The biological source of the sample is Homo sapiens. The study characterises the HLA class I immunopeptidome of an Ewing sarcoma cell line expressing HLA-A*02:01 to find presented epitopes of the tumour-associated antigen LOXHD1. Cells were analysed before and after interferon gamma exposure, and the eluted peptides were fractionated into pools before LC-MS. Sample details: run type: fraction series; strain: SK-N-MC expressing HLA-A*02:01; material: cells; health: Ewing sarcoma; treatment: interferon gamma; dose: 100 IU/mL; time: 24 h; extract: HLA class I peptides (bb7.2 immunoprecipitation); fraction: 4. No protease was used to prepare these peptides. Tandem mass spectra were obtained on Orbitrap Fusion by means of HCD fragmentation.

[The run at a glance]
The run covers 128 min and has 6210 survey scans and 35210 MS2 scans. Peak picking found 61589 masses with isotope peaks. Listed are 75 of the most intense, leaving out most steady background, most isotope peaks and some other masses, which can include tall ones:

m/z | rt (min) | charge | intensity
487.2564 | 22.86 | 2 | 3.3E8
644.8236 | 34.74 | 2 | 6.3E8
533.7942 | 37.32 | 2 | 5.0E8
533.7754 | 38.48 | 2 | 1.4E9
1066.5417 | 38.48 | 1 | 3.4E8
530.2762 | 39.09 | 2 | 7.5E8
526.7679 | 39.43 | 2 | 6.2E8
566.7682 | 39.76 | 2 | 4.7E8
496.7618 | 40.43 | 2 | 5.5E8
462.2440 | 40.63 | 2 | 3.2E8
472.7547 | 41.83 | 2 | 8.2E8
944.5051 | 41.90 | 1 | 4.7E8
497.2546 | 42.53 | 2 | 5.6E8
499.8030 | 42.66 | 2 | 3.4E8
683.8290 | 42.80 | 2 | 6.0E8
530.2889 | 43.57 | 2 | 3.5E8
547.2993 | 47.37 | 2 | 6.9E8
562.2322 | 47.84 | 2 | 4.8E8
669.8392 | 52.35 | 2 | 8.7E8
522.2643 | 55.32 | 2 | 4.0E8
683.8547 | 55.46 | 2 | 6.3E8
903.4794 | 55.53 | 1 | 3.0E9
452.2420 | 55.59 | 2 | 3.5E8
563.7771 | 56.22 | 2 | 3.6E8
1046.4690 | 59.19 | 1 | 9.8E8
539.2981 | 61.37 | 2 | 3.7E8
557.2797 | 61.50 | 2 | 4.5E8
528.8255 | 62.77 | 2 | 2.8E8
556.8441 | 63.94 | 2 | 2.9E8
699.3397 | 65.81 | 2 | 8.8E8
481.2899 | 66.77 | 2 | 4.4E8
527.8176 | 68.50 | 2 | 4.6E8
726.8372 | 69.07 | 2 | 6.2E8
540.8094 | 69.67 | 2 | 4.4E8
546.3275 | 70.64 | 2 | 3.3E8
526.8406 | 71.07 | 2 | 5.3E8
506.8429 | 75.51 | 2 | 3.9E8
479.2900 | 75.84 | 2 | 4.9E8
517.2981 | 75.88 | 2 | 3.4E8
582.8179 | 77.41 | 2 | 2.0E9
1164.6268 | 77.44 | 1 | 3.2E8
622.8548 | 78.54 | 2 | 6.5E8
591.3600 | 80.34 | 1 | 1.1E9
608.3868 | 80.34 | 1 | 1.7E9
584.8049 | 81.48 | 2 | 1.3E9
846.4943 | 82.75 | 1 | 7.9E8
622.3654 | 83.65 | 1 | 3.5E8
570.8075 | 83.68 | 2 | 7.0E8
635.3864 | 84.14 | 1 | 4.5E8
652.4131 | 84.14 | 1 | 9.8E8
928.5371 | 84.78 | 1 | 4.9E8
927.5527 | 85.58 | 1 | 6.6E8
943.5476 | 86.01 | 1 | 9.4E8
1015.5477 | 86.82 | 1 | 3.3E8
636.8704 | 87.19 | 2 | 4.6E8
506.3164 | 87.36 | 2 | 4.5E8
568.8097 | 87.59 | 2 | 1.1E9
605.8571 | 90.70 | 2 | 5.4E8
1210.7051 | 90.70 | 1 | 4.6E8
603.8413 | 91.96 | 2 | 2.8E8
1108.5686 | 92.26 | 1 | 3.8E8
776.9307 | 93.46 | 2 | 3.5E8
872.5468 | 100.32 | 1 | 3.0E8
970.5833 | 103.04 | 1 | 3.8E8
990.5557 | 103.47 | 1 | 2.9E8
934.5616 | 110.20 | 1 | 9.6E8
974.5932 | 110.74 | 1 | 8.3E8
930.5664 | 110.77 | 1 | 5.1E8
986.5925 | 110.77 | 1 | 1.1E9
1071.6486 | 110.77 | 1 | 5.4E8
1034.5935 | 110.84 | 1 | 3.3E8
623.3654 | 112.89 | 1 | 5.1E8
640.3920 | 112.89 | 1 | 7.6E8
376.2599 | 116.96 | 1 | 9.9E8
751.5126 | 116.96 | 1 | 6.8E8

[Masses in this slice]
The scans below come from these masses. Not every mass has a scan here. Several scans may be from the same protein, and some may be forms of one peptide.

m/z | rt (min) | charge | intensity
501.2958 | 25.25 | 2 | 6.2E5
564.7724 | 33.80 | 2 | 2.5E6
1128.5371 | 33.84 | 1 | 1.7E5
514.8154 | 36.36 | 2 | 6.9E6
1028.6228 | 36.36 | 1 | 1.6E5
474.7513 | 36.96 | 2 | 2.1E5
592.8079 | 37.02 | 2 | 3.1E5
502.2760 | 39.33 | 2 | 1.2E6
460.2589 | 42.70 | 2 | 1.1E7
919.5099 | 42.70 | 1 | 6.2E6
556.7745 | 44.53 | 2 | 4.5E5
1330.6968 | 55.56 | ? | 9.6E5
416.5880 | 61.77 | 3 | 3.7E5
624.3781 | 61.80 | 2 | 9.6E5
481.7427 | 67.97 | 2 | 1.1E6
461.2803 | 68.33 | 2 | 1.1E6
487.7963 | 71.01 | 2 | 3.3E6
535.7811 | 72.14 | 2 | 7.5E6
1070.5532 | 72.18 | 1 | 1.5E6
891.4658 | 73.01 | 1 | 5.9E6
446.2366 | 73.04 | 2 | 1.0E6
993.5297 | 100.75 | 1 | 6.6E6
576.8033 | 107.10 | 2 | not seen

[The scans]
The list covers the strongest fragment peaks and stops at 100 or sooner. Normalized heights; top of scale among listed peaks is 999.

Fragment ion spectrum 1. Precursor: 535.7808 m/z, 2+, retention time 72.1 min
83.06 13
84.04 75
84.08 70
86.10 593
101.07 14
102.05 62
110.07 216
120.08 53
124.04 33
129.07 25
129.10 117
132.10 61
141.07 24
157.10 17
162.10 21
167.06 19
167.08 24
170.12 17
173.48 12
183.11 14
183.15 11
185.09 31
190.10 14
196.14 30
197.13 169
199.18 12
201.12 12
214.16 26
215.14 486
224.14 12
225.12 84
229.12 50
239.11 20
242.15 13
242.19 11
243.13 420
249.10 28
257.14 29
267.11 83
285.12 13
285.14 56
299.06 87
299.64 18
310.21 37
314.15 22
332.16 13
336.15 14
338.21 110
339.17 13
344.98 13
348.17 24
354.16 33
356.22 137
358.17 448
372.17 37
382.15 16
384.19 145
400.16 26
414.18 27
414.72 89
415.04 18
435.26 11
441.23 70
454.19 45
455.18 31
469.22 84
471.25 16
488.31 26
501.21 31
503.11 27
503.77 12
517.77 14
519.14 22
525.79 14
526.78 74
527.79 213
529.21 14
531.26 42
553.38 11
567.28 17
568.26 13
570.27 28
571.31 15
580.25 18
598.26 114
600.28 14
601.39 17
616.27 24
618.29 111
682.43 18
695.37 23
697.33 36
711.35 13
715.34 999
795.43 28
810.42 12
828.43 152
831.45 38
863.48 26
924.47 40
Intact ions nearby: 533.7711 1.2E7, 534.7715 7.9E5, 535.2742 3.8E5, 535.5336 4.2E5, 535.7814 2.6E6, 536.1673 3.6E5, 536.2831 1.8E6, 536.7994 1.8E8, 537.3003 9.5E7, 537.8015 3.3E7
Assignments: 84.04 (immonium E-H2O); 86.10 (immonium L/I); 102.05 (a1); 110.07 (immonium H); 120.08 (immonium F); 157.10 (internal PS-CO); 167.08 (internal PS-H2O); 185.09 (internal PS); 215.14 (a2); 225.12 (b2-H2O); 229.12 (y2-H2O); 239.11 (internal HE-CO); 243.13 (b2); 249.10 (internal HE-H2O); 257.14 (internal FH-CO); 267.11 (internal HE); 285.14 (internal FH); 314.15 (internal PSF-H2O); 332.16 (internal PSF); 338.21 (b3-H2O); 354.16 (internal SFH-H2O); 356.22 (b3); 358.17 (y6^2); 372.17 (internal SFH); 384.19 (y3); 414.18 (internal FHE); 414.72 (y7^2); 435.26 (b4-H2O); 469.22 (internal PSFH); 501.21 (internal SFHE); 526.78 (parent-H2O^2); 531.26 (y4); 598.26 (internal PSFHE); 600.28 (y5-H2O); 618.29 (y5); 697.33 (y6-H2O); 715.34 (y6); 810.42 (y7-H2O); 828.43 (y7)
Top hit: ELLPSFHEV
Probability: 0.99
Source protein: Suppressor of tumorigenicity 7 protein (ST7, Q9NRC1)

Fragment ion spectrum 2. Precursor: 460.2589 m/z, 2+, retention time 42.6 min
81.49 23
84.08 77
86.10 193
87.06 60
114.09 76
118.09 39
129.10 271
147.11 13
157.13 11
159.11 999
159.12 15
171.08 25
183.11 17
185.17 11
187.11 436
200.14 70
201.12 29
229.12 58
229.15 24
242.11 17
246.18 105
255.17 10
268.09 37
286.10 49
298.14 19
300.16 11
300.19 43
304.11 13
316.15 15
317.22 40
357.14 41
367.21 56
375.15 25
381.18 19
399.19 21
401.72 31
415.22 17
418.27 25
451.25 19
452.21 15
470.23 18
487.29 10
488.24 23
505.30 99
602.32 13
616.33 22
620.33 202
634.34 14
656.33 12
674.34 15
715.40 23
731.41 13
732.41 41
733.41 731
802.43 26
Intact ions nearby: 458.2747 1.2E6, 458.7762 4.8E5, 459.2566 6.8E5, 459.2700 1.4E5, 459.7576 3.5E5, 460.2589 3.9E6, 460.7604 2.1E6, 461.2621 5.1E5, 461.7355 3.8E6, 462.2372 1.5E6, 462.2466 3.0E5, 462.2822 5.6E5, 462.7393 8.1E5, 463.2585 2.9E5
Assignments: 84.08 (immonium K-NH3); 86.10 (immonium L/I); 118.09 (y1); 159.11 (a2); 187.11 (b2); 200.14 (internal AK); 201.12 (y4-NH3^2); 229.12 (internal LD); 229.15 (y2-NH3); 246.18 (y2); 286.10 (internal DST-H2O); 298.14 (internal LDS-H2O); 300.19 (b3); 304.11 (internal DST); 316.15 (internal LDS); 317.22 (y3); 367.21 (y7^2); 375.15 (internal DSTA); 401.72 (b8^2); 415.22 (b4); 418.27 (y4); 451.25 (parent-H2O^2); 487.29 (y5-H2O); 505.30 (y5); 602.32 (y6-H2O); 620.33 (y6); 656.33 (b7-H2O); 674.34 (b7); 715.40 (y7-H2O); 733.41 (y7); 802.43 (b8)
Top hit: SVLDSTAKV
Probability: 0.99
Source protein: TBC1 domain family member 8B (TBC1D8B, Q0IIM8)

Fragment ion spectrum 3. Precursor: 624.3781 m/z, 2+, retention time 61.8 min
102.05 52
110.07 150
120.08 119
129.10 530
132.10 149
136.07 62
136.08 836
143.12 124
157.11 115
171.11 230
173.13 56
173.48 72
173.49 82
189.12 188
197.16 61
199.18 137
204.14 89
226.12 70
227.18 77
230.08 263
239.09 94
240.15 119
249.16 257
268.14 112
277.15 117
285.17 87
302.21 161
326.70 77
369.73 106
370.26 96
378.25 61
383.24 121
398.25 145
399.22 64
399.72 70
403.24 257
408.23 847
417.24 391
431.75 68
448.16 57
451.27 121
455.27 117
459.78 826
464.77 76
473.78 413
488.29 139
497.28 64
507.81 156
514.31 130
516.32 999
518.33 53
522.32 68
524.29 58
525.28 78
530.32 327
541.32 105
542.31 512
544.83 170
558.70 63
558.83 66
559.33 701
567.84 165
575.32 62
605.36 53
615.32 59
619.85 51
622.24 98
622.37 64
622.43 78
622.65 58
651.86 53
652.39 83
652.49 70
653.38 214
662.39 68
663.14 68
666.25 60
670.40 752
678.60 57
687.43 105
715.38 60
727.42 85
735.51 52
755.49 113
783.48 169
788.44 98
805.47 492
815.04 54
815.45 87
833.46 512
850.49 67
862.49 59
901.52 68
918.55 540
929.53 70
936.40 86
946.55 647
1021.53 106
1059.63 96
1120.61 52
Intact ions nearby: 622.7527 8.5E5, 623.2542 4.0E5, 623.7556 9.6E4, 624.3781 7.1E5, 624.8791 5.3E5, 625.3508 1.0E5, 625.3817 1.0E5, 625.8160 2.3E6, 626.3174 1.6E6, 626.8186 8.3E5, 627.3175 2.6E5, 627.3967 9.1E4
Assignments: 132.10 (y1); 136.08 (immonium Y); 171.11 (y2-H2O); 189.12 (y2); 199.18 (internal IL-CO); 227.18 (internal IL); 249.16 (internal YI-CO); 268.14 (b2-NH3); 277.15 (internal YI); 285.17 (b2); 302.21 (y3); 326.70 (b6-H2O^2); 370.26 (a3); 398.25 (b3); 408.23 (b7-H2O^2); 417.24 (b7^2); 455.27 (b4); 464.77 (b8-H2O^2); 473.78 (b8^2); 514.31 (a5); 518.33 (internal KYIL); 524.29 (b5-H2O); 525.28 (b5-NH3); 530.32 (b9^2); 542.31 (b5); 558.83 (b10^2); 652.39 (b6-H2O); 653.38 (b6-NH3); 670.40 (b6); 805.47 (a7); 815.45 (b7-H2O); 833.46 (b7); 918.55 (a8); 929.53 (b8-NH3); 946.55 (b8); 1059.63 (b9)
Top hit: RQLGSKYILGI
Probability: 0.99
Source protein: 3-hydroxy-3-methylglutaryl-coenzyme A reductase (HMGCR, P04035)

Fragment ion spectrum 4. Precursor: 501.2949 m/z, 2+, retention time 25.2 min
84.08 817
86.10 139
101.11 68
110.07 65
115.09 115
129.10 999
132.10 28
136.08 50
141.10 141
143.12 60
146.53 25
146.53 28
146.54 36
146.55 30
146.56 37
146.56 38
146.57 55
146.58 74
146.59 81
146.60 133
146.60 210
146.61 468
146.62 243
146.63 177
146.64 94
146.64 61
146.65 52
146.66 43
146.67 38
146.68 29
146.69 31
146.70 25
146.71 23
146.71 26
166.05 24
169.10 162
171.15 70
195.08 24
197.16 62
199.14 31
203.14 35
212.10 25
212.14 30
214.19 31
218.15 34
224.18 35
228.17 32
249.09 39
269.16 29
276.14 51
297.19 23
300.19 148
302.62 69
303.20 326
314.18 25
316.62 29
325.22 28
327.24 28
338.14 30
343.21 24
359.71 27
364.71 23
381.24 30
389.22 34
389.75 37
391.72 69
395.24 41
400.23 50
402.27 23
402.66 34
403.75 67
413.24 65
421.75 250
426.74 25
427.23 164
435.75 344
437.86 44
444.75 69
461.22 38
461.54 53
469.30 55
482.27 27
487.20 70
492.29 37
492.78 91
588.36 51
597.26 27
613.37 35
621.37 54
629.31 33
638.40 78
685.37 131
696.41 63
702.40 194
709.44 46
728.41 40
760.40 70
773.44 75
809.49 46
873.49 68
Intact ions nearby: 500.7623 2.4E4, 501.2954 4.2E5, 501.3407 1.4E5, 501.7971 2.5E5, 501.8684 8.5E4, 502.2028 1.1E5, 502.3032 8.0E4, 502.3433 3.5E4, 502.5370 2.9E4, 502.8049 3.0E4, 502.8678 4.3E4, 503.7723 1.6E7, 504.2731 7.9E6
Assignments: 84.08 (immonium K-NH3); 86.10 (immonium L/I); 101.11 (a1); 132.10 (y1); 203.14 (y2); 214.19 (a2); 224.18 (b2-H2O); 300.19 (y3); 314.18 (internal KAN); 325.22 (b3-CH4SO); 389.22 (b3); 391.72 (b7-NH3^2); 400.23 (b7^2); 426.74 (b8-H2O^2); 427.23 (b8-NH3^2); 435.75 (b8^2); 461.22 (internal M[Oxidation]KAN); 469.30 (parent-CH4SO^2); 492.29 (parent-H2O^2); 492.78 (parent-NH3^2); 588.36 (b5); 613.37 (y6); 638.40 (b6-CH4SO); 685.37 (b6-NH3); 696.41 (y7-CH4SO); 702.40 (b6); 760.40 (y7); 809.49 (y8-CH4SO); 873.49 (y8)
Top hit: KIM[Oxidation]KANPAL
Probability: 0.99
Source protein: Pre-mRNA-processing-splicing factor 8 (PRPF8, Q6P2Q9)

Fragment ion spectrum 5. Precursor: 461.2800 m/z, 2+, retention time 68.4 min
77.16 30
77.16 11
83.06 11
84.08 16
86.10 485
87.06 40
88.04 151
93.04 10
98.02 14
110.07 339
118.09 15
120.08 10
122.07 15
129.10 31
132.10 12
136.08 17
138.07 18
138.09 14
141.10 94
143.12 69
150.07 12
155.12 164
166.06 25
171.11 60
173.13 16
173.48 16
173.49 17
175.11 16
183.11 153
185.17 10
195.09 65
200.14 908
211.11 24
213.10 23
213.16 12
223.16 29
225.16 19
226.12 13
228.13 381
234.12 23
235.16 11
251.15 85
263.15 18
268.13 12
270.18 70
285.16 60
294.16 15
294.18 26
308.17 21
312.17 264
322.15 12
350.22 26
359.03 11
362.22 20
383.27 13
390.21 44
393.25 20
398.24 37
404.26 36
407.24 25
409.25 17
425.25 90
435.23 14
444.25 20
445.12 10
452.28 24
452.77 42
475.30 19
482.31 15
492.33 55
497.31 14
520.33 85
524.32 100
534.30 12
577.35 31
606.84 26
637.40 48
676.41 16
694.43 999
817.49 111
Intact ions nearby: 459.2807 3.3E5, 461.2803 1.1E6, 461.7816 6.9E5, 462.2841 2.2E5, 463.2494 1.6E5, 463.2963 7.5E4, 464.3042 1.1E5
Assignments: 86.10 (immonium L/I); 87.06 (a1); 110.07 (immonium H); 118.09 (y1); 143.12 (internal IG-CO); 171.11 (internal IG); 175.11 (y2); 185.17 (internal LV-CO); 195.09 (internal HG); 200.14 (a2); 211.11 (b2-NH3); 213.16 (internal LV); 223.16 (internal LH-CO); 228.13 (b2); 251.15 (internal LH); 268.13 (b3-NH3); 270.18 (internal GLV); 285.16 (b3); 294.16 (y3-H2O); 308.17 (internal LHG); 312.17 (y3); 350.22 (internal VLH); 383.27 (internal IGLV); 398.24 (b4); 404.26 (y8^2); 407.24 (y4-H2O); 425.25 (y4); 452.28 (parent-H2O^2); 452.77 (parent-NH3^2); 497.31 (b5); 524.32 (y5); 637.40 (y6); 694.43 (y7)
Top hit: NIGLVLHGV
Probability: 0.80
Other possibilities: NLGIVLVHG (0.20)
More than one peptide fits the precursor and some of the fragments.
Source protein: Clustered mitochondria protein homolog (CLUH, O75153), if the peptide is right

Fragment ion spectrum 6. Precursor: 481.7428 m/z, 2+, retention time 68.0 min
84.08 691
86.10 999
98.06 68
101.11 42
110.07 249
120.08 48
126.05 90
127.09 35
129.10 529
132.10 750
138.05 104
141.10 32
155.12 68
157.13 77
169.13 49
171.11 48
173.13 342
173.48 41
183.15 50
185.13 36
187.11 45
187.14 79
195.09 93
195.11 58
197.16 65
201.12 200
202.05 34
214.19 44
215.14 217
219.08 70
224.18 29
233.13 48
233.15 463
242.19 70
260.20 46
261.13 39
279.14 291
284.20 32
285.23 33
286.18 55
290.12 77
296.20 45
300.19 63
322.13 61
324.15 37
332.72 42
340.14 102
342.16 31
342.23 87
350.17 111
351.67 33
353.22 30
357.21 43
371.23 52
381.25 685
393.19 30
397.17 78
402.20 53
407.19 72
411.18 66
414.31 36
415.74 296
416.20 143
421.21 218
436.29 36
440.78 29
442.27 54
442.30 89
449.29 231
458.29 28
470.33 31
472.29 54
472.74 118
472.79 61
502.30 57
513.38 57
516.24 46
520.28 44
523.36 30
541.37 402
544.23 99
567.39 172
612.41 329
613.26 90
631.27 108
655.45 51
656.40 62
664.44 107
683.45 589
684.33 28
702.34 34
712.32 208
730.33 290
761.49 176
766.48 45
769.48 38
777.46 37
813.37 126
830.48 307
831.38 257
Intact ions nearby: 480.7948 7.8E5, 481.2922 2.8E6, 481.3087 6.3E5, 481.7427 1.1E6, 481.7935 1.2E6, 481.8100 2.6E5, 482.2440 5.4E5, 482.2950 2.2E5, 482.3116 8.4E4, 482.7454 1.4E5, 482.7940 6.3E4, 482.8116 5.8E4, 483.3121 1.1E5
Assignments: 86.10 (immonium L/I); 110.07 (immonium H); 120.08 (immonium F); 132.10 (y1); 215.14 (y2-H2O); 233.15 (y2); 322.13 (b3-H2O); 340.14 (b3); 342.16 (internal HGF); 397.17 (b4); 407.19 (b8-H2O^2); 416.20 (b8^2); 472.74 (parent-H2O^2); 516.24 (a5); 544.23 (b5); 613.26 (b6-H2O); 631.27 (b6); 702.34 (a7); 712.32 (b7-H2O); 730.33 (b7); 813.37 (b8-H2O); 831.38 (b8)
Top hit: AMHGFSVTL
Probability: 0.99
Source protein: Chitobiosyldiphosphodolichol beta-mannosyltransferase (ALG1, Q9BT22)
Apparently also in the isolation window: KLSLVAAM[Oxidation]L (2+), giving 242.19 (b2); 279.14 (y2); 350.17 (y3); 421.21 (y4); 442.30 (b4); 520.28 (y5); 541.37 (b5); 612.41 (b6); 683.45 (b7); 830.48 (b8)

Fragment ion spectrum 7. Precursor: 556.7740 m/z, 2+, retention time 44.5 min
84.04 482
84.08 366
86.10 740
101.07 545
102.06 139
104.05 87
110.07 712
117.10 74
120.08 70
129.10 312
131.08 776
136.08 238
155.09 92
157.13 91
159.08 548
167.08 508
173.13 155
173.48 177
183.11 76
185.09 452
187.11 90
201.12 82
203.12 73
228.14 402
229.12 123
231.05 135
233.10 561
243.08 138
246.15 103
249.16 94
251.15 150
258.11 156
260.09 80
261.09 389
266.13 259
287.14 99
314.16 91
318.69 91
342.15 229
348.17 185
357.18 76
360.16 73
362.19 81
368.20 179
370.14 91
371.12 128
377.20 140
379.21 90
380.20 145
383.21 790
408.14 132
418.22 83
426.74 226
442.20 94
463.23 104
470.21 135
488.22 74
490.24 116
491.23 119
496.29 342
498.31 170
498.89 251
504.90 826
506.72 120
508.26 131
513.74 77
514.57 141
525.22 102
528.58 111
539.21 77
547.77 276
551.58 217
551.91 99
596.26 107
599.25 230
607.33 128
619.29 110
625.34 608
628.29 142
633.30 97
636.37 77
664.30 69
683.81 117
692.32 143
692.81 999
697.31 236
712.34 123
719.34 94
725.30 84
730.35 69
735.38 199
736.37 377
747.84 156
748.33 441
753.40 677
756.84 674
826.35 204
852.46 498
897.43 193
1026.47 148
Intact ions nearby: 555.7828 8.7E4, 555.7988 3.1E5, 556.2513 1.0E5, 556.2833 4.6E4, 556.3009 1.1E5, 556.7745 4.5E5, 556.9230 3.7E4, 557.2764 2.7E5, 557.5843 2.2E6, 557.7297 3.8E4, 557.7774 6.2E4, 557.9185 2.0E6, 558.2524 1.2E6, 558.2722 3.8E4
Assignments: 84.04 (immonium E-H2O); 86.10 (immonium L/I); 101.07 (immonium Q); 102.06 (a1); 104.05 (immonium M); 110.07 (immonium H); 228.14 (y2-H2O); 229.12 (y2-NH3); 233.10 (a2); 243.08 (b2-H2O); 246.15 (y2); 261.09 (b2); 342.15 (b3-H2O); 357.18 (internal VQE); 360.16 (b3); 362.19 (internal EIH-H2O); 368.20 (y6-H2O^2); 377.20 (y6^2); 379.21 (internal IHQ); 380.20 (internal EIH); 383.21 (y3); 418.22 (y7-NH3^2); 426.74 (y7^2); 470.21 (b4-H2O); 488.22 (b4); 496.29 (y4); 508.26 (internal QEIH); 547.77 (parent-H2O^2); 599.25 (b5-H2O); 607.33 (y5-H2O); 625.34 (y5); 712.34 (b6-H2O); 730.35 (b6); 735.38 (y6-H2O); 736.37 (y6-NH3); 753.40 (y6); 852.46 (y7)
Top hit: EMVQEIHQV
Probability: 0.99
Source protein: Clustered mitochondria protein homolog (CLUH, O75153)

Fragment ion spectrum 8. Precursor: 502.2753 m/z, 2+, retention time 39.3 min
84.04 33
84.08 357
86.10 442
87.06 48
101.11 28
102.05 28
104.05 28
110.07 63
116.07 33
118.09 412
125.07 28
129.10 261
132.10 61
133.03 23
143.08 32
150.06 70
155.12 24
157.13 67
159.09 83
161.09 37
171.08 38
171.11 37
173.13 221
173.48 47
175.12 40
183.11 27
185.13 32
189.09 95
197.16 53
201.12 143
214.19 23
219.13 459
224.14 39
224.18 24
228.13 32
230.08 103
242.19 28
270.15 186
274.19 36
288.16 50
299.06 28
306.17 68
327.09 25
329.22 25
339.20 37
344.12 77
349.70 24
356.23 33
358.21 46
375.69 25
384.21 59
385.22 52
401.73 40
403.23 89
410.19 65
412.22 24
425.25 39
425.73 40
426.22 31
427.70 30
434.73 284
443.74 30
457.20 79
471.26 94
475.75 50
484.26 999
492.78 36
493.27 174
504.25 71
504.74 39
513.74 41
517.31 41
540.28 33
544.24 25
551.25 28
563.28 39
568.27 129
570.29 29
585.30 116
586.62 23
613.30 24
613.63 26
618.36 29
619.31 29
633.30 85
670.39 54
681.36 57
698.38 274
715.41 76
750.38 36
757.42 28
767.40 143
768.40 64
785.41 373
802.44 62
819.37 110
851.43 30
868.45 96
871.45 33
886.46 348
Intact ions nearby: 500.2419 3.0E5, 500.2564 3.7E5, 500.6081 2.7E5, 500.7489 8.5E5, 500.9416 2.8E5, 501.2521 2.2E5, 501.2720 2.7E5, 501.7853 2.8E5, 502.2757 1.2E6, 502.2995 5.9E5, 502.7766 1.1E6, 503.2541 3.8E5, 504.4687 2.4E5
Assignments: 84.08 (immonium K-NH3); 86.10 (immonium L/I); 87.06 (immonium N); 101.11 (a1); 118.09 (y1); 161.09 (internal ST-CO); 171.08 (internal ST-H2O); 189.09 (internal ST); 201.12 (y2-H2O); 214.19 (a2); 219.13 (y2); 224.18 (b2-H2O); 228.13 (internal IN); 230.08 (internal ND); 242.19 (b2); 288.16 (y3-H2O); 306.17 (y3); 339.20 (b3-NH3); 344.12 (internal NDN); 349.70 (b6^2); 356.23 (b3); 384.21 (b7-H2O^2); 434.73 (b8-H2O^2); 443.74 (b8^2); 457.20 (internal INDN); 471.26 (b4); 493.27 (parent-H2O^2); 568.27 (b5-NH3); 585.30 (b5); 670.39 (a6); 681.36 (b6-NH3); 698.38 (b6); 757.42 (a7); 767.40 (b7-H2O); 768.40 (b7-NH3); 785.41 (b7); 868.45 (b8-H2O); 886.46 (b8)
Top hit: KINDNLSTV
Probability: 0.99
Source protein: Suppressor of tumorigenicity 7 protein (ST7, Q9NRC1)

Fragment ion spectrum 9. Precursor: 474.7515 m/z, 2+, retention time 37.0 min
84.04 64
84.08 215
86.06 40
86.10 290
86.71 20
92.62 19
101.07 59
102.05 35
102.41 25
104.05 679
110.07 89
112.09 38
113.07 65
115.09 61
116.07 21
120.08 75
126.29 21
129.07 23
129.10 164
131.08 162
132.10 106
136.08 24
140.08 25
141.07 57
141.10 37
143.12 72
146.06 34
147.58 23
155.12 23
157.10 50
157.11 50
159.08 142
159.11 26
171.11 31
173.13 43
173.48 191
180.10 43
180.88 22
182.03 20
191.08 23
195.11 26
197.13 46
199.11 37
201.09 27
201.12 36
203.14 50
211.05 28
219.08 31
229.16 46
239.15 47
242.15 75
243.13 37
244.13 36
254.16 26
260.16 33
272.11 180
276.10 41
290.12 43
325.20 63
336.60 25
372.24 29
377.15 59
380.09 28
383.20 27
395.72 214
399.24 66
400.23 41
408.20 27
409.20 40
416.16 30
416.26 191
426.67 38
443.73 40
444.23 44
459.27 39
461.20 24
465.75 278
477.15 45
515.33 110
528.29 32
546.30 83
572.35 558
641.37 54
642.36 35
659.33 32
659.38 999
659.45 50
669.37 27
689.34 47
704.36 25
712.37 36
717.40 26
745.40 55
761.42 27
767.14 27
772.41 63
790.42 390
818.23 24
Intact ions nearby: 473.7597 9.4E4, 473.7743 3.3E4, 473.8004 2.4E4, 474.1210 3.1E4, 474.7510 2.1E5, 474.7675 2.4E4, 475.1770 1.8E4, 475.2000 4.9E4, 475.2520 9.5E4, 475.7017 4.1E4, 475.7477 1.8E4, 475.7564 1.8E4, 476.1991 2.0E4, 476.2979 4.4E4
Assignments: 84.04 (immonium Q-NH3); 86.10 (immonium L/I); 101.07 (immonium Q); 104.05 (immonium M); 112.09 (immonium R-NH3); 129.10 (internal GV-CO); 131.08 (a2); 132.10 (y1); 141.07 (b2-H2O); 157.10 (internal GV); 159.08 (b2); 191.08 (internal MS-CO); 219.08 (internal MS); 242.15 (y2-H2O); 243.13 (y2-NH3); 244.13 (internal SGV); 260.16 (y2); 272.11 (b3-H2O); 276.10 (internal MSG); 290.12 (b3); 377.15 (b4); 395.72 (y7^2); 399.24 (y3-NH3); 400.23 (internal SGVR); 409.20 (b8^2); 416.16 (b5-H2O); 416.26 (y3); 465.75 (parent-H2O^2); 515.33 (y4); 572.35 (y5); 641.37 (y6-H2O); 642.36 (y6-NH3); 659.38 (y6); 689.34 (b7); 772.41 (y7-H2O); 790.42 (y7)
Top hit: GTMSGVRQL
Probability: 0.99
Source protein: 3-hydroxy-3-methylglutaryl-coenzyme A reductase (HMGCR, P04035)

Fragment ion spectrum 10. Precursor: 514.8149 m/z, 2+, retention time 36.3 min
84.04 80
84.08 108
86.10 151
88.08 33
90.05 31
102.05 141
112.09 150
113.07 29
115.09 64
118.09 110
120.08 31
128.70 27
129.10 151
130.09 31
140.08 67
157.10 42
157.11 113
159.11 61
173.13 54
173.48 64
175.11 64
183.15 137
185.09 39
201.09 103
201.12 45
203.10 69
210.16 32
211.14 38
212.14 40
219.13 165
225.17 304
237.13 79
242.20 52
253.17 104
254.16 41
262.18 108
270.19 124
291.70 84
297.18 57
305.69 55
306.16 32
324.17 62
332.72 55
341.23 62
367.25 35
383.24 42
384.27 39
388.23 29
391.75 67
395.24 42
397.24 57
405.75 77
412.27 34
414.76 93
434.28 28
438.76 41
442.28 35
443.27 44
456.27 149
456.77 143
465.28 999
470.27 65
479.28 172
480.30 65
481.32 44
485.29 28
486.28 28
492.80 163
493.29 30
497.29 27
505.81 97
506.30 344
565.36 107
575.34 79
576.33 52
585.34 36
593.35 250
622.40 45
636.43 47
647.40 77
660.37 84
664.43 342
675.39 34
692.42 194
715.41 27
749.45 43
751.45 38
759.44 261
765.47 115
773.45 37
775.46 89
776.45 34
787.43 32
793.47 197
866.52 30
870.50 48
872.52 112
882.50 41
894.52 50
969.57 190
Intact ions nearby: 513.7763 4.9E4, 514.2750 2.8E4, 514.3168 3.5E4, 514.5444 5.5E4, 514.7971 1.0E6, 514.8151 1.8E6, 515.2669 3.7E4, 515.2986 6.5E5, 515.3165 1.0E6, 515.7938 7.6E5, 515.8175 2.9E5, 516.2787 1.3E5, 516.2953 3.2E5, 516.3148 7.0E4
Assignments: 86.10 (immonium L/I); 112.09 (immonium R-NH3); 118.09 (y1); 201.12 (y2-H2O); 219.13 (y2); 242.20 (a2); 253.17 (b2-NH3); 262.18 (b4^2); 270.19 (b2); 297.18 (b5-NH3^2); 305.69 (b5^2); 367.25 (b3); 397.24 (b7-NH3^2); 405.75 (b7^2); 456.27 (b8^2); 505.81 (parent-H2O^2); 506.30 (parent-NH3^2); 593.35 (b5-NH3); 692.42 (b6-NH3); 759.44 (y7); 793.47 (b7-NH3); 872.52 (y8); 894.52 (b8-NH3)
Top hit: RLPRSVTTV
Probability: 0.99
Source protein: Pre-mRNA-processing-splicing factor 8 (PRPF8, Q6P2Q9)

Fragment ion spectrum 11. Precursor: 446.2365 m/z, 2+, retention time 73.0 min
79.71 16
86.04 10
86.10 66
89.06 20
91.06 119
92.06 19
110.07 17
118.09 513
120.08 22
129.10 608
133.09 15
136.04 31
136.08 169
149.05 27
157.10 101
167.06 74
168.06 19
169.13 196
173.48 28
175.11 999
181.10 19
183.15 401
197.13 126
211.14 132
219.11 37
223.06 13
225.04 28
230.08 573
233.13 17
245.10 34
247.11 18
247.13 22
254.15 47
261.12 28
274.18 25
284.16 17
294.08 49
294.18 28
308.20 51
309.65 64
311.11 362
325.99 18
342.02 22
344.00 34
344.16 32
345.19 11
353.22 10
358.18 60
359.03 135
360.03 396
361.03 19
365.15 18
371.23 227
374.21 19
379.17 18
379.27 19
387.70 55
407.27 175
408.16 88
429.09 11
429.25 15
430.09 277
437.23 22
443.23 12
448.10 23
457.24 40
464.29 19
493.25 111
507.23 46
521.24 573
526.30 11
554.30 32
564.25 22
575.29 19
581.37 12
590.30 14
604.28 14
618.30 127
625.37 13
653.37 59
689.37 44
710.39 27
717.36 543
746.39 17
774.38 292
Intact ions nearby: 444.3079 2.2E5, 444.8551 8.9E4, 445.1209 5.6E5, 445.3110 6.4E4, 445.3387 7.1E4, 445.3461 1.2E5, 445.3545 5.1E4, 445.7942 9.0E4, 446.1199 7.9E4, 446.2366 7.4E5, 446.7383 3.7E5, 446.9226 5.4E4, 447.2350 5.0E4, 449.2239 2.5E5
Assignments: 86.10 (immonium L/I); 118.09 (y1); 136.08 (immonium Y); 157.10 (y2-H2O); 169.13 (internal PV-CO); 175.11 (y2); 183.15 (internal PI-CO); 197.13 (internal PV); 211.14 (internal PI); 245.10 (internal M[Oxidation]P); 247.11 (b2-CH4SO); 254.15 (internal PVG); 274.18 (y3); 308.20 (internal PIP); 311.11 (b2); 344.16 (b3-CH4SO); 353.22 (y4-H2O); 358.18 (internal M[Oxidation]PI); 371.23 (y4); 407.27 (internal PIPV); 408.16 (b3); 437.23 (parent-H2O^2); 457.24 (b4-CH4SO); 464.29 (internal PIPVG); 493.25 (a4); 521.24 (b4); 554.30 (b5-CH4SO); 581.37 (y6); 590.30 (a5); 618.30 (b5); 653.37 (b6-CH4SO); 689.37 (a6); 710.39 (b7-CH4SO); 717.36 (b6); 746.39 (a7); 774.38 (b7)
Top hit: YM[Oxidation]PIPVGV
Probability: 0.99
Source protein: 3-hydroxy-3-methylglutaryl-coenzyme A reductase (HMGCR, P04035)

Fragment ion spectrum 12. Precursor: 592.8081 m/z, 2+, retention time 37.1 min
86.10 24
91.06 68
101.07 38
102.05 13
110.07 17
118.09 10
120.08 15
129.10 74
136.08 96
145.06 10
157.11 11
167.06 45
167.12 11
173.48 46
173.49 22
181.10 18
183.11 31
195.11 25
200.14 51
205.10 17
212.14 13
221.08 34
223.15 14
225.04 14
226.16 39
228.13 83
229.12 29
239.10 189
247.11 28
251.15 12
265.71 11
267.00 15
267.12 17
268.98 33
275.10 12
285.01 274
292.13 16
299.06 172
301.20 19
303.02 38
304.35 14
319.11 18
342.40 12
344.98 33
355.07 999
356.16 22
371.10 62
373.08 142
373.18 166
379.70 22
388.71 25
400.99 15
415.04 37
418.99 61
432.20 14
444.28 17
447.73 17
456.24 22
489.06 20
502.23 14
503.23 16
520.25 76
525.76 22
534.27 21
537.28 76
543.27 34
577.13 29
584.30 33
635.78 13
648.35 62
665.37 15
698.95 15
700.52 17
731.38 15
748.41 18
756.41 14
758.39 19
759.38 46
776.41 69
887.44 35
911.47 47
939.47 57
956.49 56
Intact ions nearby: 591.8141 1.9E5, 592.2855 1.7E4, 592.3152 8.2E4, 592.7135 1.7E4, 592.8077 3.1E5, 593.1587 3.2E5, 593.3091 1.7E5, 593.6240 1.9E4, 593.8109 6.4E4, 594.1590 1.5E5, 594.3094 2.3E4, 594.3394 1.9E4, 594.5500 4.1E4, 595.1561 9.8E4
Assignments: 101.07 (immonium Q); 118.09 (y1); 120.08 (immonium F); 136.08 (immonium Y); 228.13 (y2-H2O); 229.12 (y2-NH3); 356.16 (b3-NH3); 373.18 (b3); 379.70 (b6-H2O^2); 388.71 (b6^2); 520.25 (b4); 525.76 (b8-NH3^2); 534.27 (b8^2); 584.30 (parent-NH3^2); 648.35 (b5); 748.41 (a6); 758.39 (b6-H2O); 759.38 (b6-NH3); 776.41 (b6); 911.47 (a7); 939.47 (b7)
Top hit: RTDFKQYQV
Probability: 0.99
Source protein: Pre-mRNA-processing-splicing factor 8 (PRPF8, Q6P2Q9)

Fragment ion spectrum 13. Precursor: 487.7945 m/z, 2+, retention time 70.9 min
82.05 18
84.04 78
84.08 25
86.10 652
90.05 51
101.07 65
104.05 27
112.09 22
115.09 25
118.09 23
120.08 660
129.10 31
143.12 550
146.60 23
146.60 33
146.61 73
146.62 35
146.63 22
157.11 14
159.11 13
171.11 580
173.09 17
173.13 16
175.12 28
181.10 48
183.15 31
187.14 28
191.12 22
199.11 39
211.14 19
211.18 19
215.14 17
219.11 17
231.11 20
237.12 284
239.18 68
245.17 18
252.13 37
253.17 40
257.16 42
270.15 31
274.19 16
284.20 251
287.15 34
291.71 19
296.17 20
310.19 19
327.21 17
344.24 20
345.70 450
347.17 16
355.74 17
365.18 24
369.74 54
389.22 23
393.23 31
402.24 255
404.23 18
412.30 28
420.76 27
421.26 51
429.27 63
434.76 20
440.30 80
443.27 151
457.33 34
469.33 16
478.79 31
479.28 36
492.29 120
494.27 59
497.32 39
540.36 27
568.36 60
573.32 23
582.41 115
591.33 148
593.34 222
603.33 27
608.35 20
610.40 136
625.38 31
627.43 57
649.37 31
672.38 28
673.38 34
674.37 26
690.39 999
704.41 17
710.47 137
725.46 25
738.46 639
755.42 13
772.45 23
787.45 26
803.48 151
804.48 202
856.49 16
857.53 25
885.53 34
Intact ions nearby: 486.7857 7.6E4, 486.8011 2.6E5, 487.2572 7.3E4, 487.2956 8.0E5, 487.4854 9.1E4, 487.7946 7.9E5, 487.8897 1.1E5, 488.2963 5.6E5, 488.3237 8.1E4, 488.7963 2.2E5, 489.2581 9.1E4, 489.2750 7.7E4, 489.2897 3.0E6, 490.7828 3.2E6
Assignments: 84.04 (immonium Q-NH3); 86.10 (immonium L/I); 90.05 (y1); 101.07 (immonium Q); 112.09 (immonium R-NH3); 120.08 (immonium F); 143.12 (a2); 171.11 (b2); 219.11 (y2-H2O); 237.12 (y2); 284.20 (b3); 327.21 (internal IRG); 347.17 (y3-H2O); 365.18 (y3); 369.74 (b7^2); 389.22 (internal LQF); 412.30 (a4); 434.76 (b8-NH3^2); 440.30 (b4); 443.27 (b8^2); 469.33 (a5); 478.79 (parent-H2O^2); 479.28 (parent-NH3^2); 497.32 (b5); 582.41 (a6); 610.40 (b6); 674.37 (y6-NH3); 710.47 (a7); 738.46 (b7); 787.45 (y7-NH3); 804.48 (y7); 857.53 (a8); 885.53 (b8)
Top hit: GIIRGLQFA
Probability: 0.99
Source protein: Pre-mRNA-processing-splicing factor 8 (PRPF8, Q6P2Q9)
Apparently also in the isolation window: AVLPTAFRV (2+), giving 118.09 (y1); 274.19 (y2); 421.26 (y3); 492.29 (y4); 593.34 (y5); 690.39 (y6); 803.48 (y7)

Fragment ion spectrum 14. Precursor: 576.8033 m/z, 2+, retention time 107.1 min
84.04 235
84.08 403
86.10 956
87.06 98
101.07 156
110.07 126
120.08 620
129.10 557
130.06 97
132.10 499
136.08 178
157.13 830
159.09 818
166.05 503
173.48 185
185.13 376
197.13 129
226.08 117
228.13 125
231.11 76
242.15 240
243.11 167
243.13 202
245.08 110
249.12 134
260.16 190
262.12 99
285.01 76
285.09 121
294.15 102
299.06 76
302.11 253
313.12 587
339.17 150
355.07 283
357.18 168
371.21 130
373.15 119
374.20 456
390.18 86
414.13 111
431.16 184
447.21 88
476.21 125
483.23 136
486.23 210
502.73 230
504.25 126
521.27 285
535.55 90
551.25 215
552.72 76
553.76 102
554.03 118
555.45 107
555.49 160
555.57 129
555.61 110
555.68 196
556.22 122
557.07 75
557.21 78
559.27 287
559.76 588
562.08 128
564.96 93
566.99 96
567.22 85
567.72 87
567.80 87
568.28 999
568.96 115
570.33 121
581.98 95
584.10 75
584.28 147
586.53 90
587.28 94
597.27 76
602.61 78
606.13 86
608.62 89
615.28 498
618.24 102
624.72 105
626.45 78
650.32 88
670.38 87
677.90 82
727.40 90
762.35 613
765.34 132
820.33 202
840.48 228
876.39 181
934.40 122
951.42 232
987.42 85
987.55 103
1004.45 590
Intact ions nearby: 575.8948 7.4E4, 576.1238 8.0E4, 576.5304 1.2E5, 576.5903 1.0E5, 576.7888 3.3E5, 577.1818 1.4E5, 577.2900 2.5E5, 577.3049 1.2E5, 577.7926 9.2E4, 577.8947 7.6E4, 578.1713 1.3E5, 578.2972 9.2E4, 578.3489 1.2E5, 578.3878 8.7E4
Assignments: 84.04 (immonium Q-NH3); 86.10 (immonium L/I); 101.07 (immonium Q); 120.08 (immonium F); 166.05 (y1); 228.13 (b2); 249.12 (y2-CH4SO); 313.12 (y2); 483.23 (y4); 567.80 (parent-H2O^2); 584.28 (y5); 670.38 (b6); 727.40 (b7); 840.48 (b8); 987.55 (b9)
Top hit: VQLDLTGIFM[Oxidation]
Probability: 0.99
Source protein: Pre-mRNA-processing-splicing factor 8 (PRPF8, Q6P2Q9)

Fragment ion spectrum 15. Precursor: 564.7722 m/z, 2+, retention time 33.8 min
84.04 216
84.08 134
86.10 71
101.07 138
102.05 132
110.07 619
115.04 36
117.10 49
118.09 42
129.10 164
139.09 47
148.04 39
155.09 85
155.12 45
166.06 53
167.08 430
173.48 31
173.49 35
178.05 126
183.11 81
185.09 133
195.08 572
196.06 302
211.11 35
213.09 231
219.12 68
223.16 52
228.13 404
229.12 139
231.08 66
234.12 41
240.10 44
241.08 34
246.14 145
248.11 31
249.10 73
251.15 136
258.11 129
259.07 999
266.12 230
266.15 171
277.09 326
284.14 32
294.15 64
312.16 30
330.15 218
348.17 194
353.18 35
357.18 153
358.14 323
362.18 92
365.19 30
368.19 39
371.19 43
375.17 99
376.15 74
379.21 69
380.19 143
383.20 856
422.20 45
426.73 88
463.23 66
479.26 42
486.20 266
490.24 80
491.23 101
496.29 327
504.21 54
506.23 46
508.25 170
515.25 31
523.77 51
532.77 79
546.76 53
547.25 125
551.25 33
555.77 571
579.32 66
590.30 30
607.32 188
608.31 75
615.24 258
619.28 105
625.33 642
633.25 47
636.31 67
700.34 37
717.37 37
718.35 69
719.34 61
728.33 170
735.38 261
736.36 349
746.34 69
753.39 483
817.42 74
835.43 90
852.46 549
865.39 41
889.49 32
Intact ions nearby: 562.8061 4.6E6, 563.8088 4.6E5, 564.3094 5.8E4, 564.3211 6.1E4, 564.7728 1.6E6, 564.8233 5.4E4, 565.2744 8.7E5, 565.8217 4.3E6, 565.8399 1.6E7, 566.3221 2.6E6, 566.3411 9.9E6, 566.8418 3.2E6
Against scan 7, this peptide measures about 16.00 Da heavier. Shared peaks include scan 7's y2, y3, y4, y5, y6, y7 and y7^2. Shifted by that mass: that scan's b2 to 277.09, b3 to 376.15, b4 to 504.21, b6 to 746.34.
Assignments: 84.04 (immonium E-H2O); 86.10 (immonium L/I); 101.07 (immonium Q); 102.05 (a1); 110.07 (immonium H); 118.09 (y1); 213.09 (b2-CH4SO); 223.16 (internal IH-CO); 228.13 (y2-H2O); 229.12 (y2-NH3); 240.10 (internal QE-H2O); 246.14 (y2); 251.15 (internal IH); 258.11 (internal QE); 259.07 (b2-H2O); 266.12 (internal HQ); 277.09 (b2); 312.16 (b3-CH4SO); 353.18 (internal QEI-H2O); 357.18 (internal VQE); 358.14 (b3-H2O); 362.18 (internal EIH-H2O); 365.19 (y3-H2O); 368.19 (y6-H2O^2); 371.19 (internal QEI); 375.17 (internal M[Oxidation]VQ); 376.15 (b3); 379.21 (internal IHQ); 380.19 (internal EIH); 383.20 (y3); 426.73 (y7^2); 479.26 (y4-NH3); 486.20 (b4-H2O); 496.29 (y4); 504.21 (b4); 506.23 (b8^2); 508.25 (internal QEIH); 532.77 (parent-CH4SO^2); 555.77 (parent-H2O^2); 607.32 (y5-H2O); 615.24 (b5-H2O); 625.33 (y5); 633.25 (b5); 728.33 (b6-H2O); 735.38 (y6-H2O); 736.36 (y6-NH3); 746.34 (b6); 753.39 (y6); 835.43 (y7-NH3); 852.46 (y7); 865.39 (b7-H2O)
Top hit: EM[Oxidation]VQEIHQV
Probability: 0.99
Source protein: Clustered mitochondria protein homolog (CLUH, O75153)

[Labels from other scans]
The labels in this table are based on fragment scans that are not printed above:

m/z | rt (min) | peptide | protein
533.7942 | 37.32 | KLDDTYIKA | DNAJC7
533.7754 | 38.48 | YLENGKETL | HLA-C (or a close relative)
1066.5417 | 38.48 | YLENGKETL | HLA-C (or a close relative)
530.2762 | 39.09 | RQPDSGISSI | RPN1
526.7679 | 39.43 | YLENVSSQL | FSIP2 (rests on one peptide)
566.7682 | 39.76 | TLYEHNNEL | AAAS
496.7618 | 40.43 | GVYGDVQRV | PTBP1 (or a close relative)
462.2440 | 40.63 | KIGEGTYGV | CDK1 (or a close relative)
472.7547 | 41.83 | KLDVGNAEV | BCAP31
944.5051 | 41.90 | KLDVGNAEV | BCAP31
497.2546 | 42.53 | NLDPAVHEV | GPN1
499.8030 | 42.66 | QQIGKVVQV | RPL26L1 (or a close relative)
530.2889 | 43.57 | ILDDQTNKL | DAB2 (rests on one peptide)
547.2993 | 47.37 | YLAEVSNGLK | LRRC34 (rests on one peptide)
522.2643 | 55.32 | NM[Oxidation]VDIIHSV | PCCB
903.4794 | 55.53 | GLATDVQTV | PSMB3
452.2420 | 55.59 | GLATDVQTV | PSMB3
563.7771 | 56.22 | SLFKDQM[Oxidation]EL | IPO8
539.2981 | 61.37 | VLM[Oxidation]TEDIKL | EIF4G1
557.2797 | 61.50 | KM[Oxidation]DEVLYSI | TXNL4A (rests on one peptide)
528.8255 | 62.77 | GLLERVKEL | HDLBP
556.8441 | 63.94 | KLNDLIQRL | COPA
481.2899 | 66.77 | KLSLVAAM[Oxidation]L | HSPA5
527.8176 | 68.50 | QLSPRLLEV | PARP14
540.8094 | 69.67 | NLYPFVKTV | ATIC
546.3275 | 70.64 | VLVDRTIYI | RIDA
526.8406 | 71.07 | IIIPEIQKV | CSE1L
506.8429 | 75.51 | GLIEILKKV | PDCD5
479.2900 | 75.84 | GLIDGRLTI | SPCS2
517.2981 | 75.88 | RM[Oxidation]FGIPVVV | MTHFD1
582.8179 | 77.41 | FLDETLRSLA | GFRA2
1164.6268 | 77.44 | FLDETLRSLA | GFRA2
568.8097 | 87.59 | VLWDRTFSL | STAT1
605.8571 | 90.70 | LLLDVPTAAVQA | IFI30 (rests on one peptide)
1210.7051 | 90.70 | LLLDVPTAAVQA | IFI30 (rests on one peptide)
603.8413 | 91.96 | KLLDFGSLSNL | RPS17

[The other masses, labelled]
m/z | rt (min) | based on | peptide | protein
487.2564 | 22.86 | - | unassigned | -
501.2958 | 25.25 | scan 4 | KIM[Oxidation]KANPAL | PRPF8
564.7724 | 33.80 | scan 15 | EM[Oxidation]VQEIHQV | CLUH
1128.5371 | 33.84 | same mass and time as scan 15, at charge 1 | EM[Oxidation]VQEIHQV | CLUH
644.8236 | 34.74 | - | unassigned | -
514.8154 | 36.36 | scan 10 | RLPRSVTTV | PRPF8
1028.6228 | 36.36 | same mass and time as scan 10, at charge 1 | RLPRSVTTV | PRPF8
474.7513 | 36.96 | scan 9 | GTMSGVRQL | HMGCR
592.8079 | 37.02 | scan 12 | RTDFKQYQV | PRPF8
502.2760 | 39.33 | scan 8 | KINDNLSTV | ST7
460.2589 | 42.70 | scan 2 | SVLDSTAKV | TBC1D8B
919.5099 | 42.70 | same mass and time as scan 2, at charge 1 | SVLDSTAKV | TBC1D8B
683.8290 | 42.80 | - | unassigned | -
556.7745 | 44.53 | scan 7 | EMVQEIHQV | CLUH
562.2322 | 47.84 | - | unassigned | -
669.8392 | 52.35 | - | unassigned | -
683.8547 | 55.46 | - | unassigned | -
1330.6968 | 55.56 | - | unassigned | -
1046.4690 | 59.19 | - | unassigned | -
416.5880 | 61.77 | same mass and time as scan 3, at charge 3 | RQLGSKYILGI | HMGCR
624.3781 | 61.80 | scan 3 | RQLGSKYILGI | HMGCR
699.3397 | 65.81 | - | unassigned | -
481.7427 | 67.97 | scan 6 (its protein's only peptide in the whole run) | AMHGFSVTL | ALG1 (rests on one peptide)
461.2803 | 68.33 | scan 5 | NIGLVLHGV (uncertain) | CLUH, if the peptide is right
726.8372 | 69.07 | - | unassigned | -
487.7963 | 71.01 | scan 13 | GIIRGLQFA | PRPF8
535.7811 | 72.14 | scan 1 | ELLPSFHEV | ST7
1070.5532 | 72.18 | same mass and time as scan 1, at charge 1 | ELLPSFHEV | ST7
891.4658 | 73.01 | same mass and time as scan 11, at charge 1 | YM[Oxidation]PIPVGV | HMGCR
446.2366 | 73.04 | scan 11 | YM[Oxidation]PIPVGV | HMGCR
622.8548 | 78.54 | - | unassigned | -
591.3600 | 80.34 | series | probably a PEG-type polymer or detergent, one of a series 44.026 Da apart in neutral mass | -
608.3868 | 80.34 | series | probably a PEG-type polymer or detergent, one of a series 44.026 Da apart in neutral mass | -
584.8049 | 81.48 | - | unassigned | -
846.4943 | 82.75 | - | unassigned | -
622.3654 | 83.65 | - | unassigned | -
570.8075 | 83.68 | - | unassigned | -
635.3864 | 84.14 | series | probably a PEG-type polymer or detergent, one of a series 44.026 Da apart in neutral mass | -
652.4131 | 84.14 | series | probably a PEG-type polymer or detergent, one of a series 44.026 Da apart in neutral mass | -
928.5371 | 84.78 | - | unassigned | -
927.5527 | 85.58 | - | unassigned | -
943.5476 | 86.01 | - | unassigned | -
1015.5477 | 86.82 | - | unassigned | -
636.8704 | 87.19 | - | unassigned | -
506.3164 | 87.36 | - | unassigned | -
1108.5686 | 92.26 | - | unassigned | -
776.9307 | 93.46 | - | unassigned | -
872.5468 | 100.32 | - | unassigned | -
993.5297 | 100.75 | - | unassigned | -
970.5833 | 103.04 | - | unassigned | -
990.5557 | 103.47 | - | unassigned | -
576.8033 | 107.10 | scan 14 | VQLDLTGIFM[Oxidation] | PRPF8
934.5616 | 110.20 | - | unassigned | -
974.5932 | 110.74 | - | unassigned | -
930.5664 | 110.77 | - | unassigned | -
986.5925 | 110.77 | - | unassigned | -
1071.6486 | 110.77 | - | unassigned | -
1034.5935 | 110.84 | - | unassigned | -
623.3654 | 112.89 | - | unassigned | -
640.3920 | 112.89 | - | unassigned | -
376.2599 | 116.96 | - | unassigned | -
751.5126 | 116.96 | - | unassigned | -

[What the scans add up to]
- Scans 1 and 8: 2 peptides of Suppressor of tumorigenicity 7 protein (ST7, Q9NRC1). These scans cover residues 43-51 and 496-504 of its 585 residues.
- Scans 3, 9 and 11: 3 peptides of 3-hydroxy-3-methylglutaryl-coenzyme A reductase (HMGCR, P04035). These scans cover residues 84-94, 182-190 and 533-540 of its 888 residues.
- Scans 4, 10, 12, 13 and 14: 5 peptides of Pre-mRNA-processing-splicing factor 8 (PRPF8, Q6P2Q9). These scans cover residues 1029-1037, 1160-1168, 1439-1447, 1553-1562 and 1732-1740 of its 2335 residues.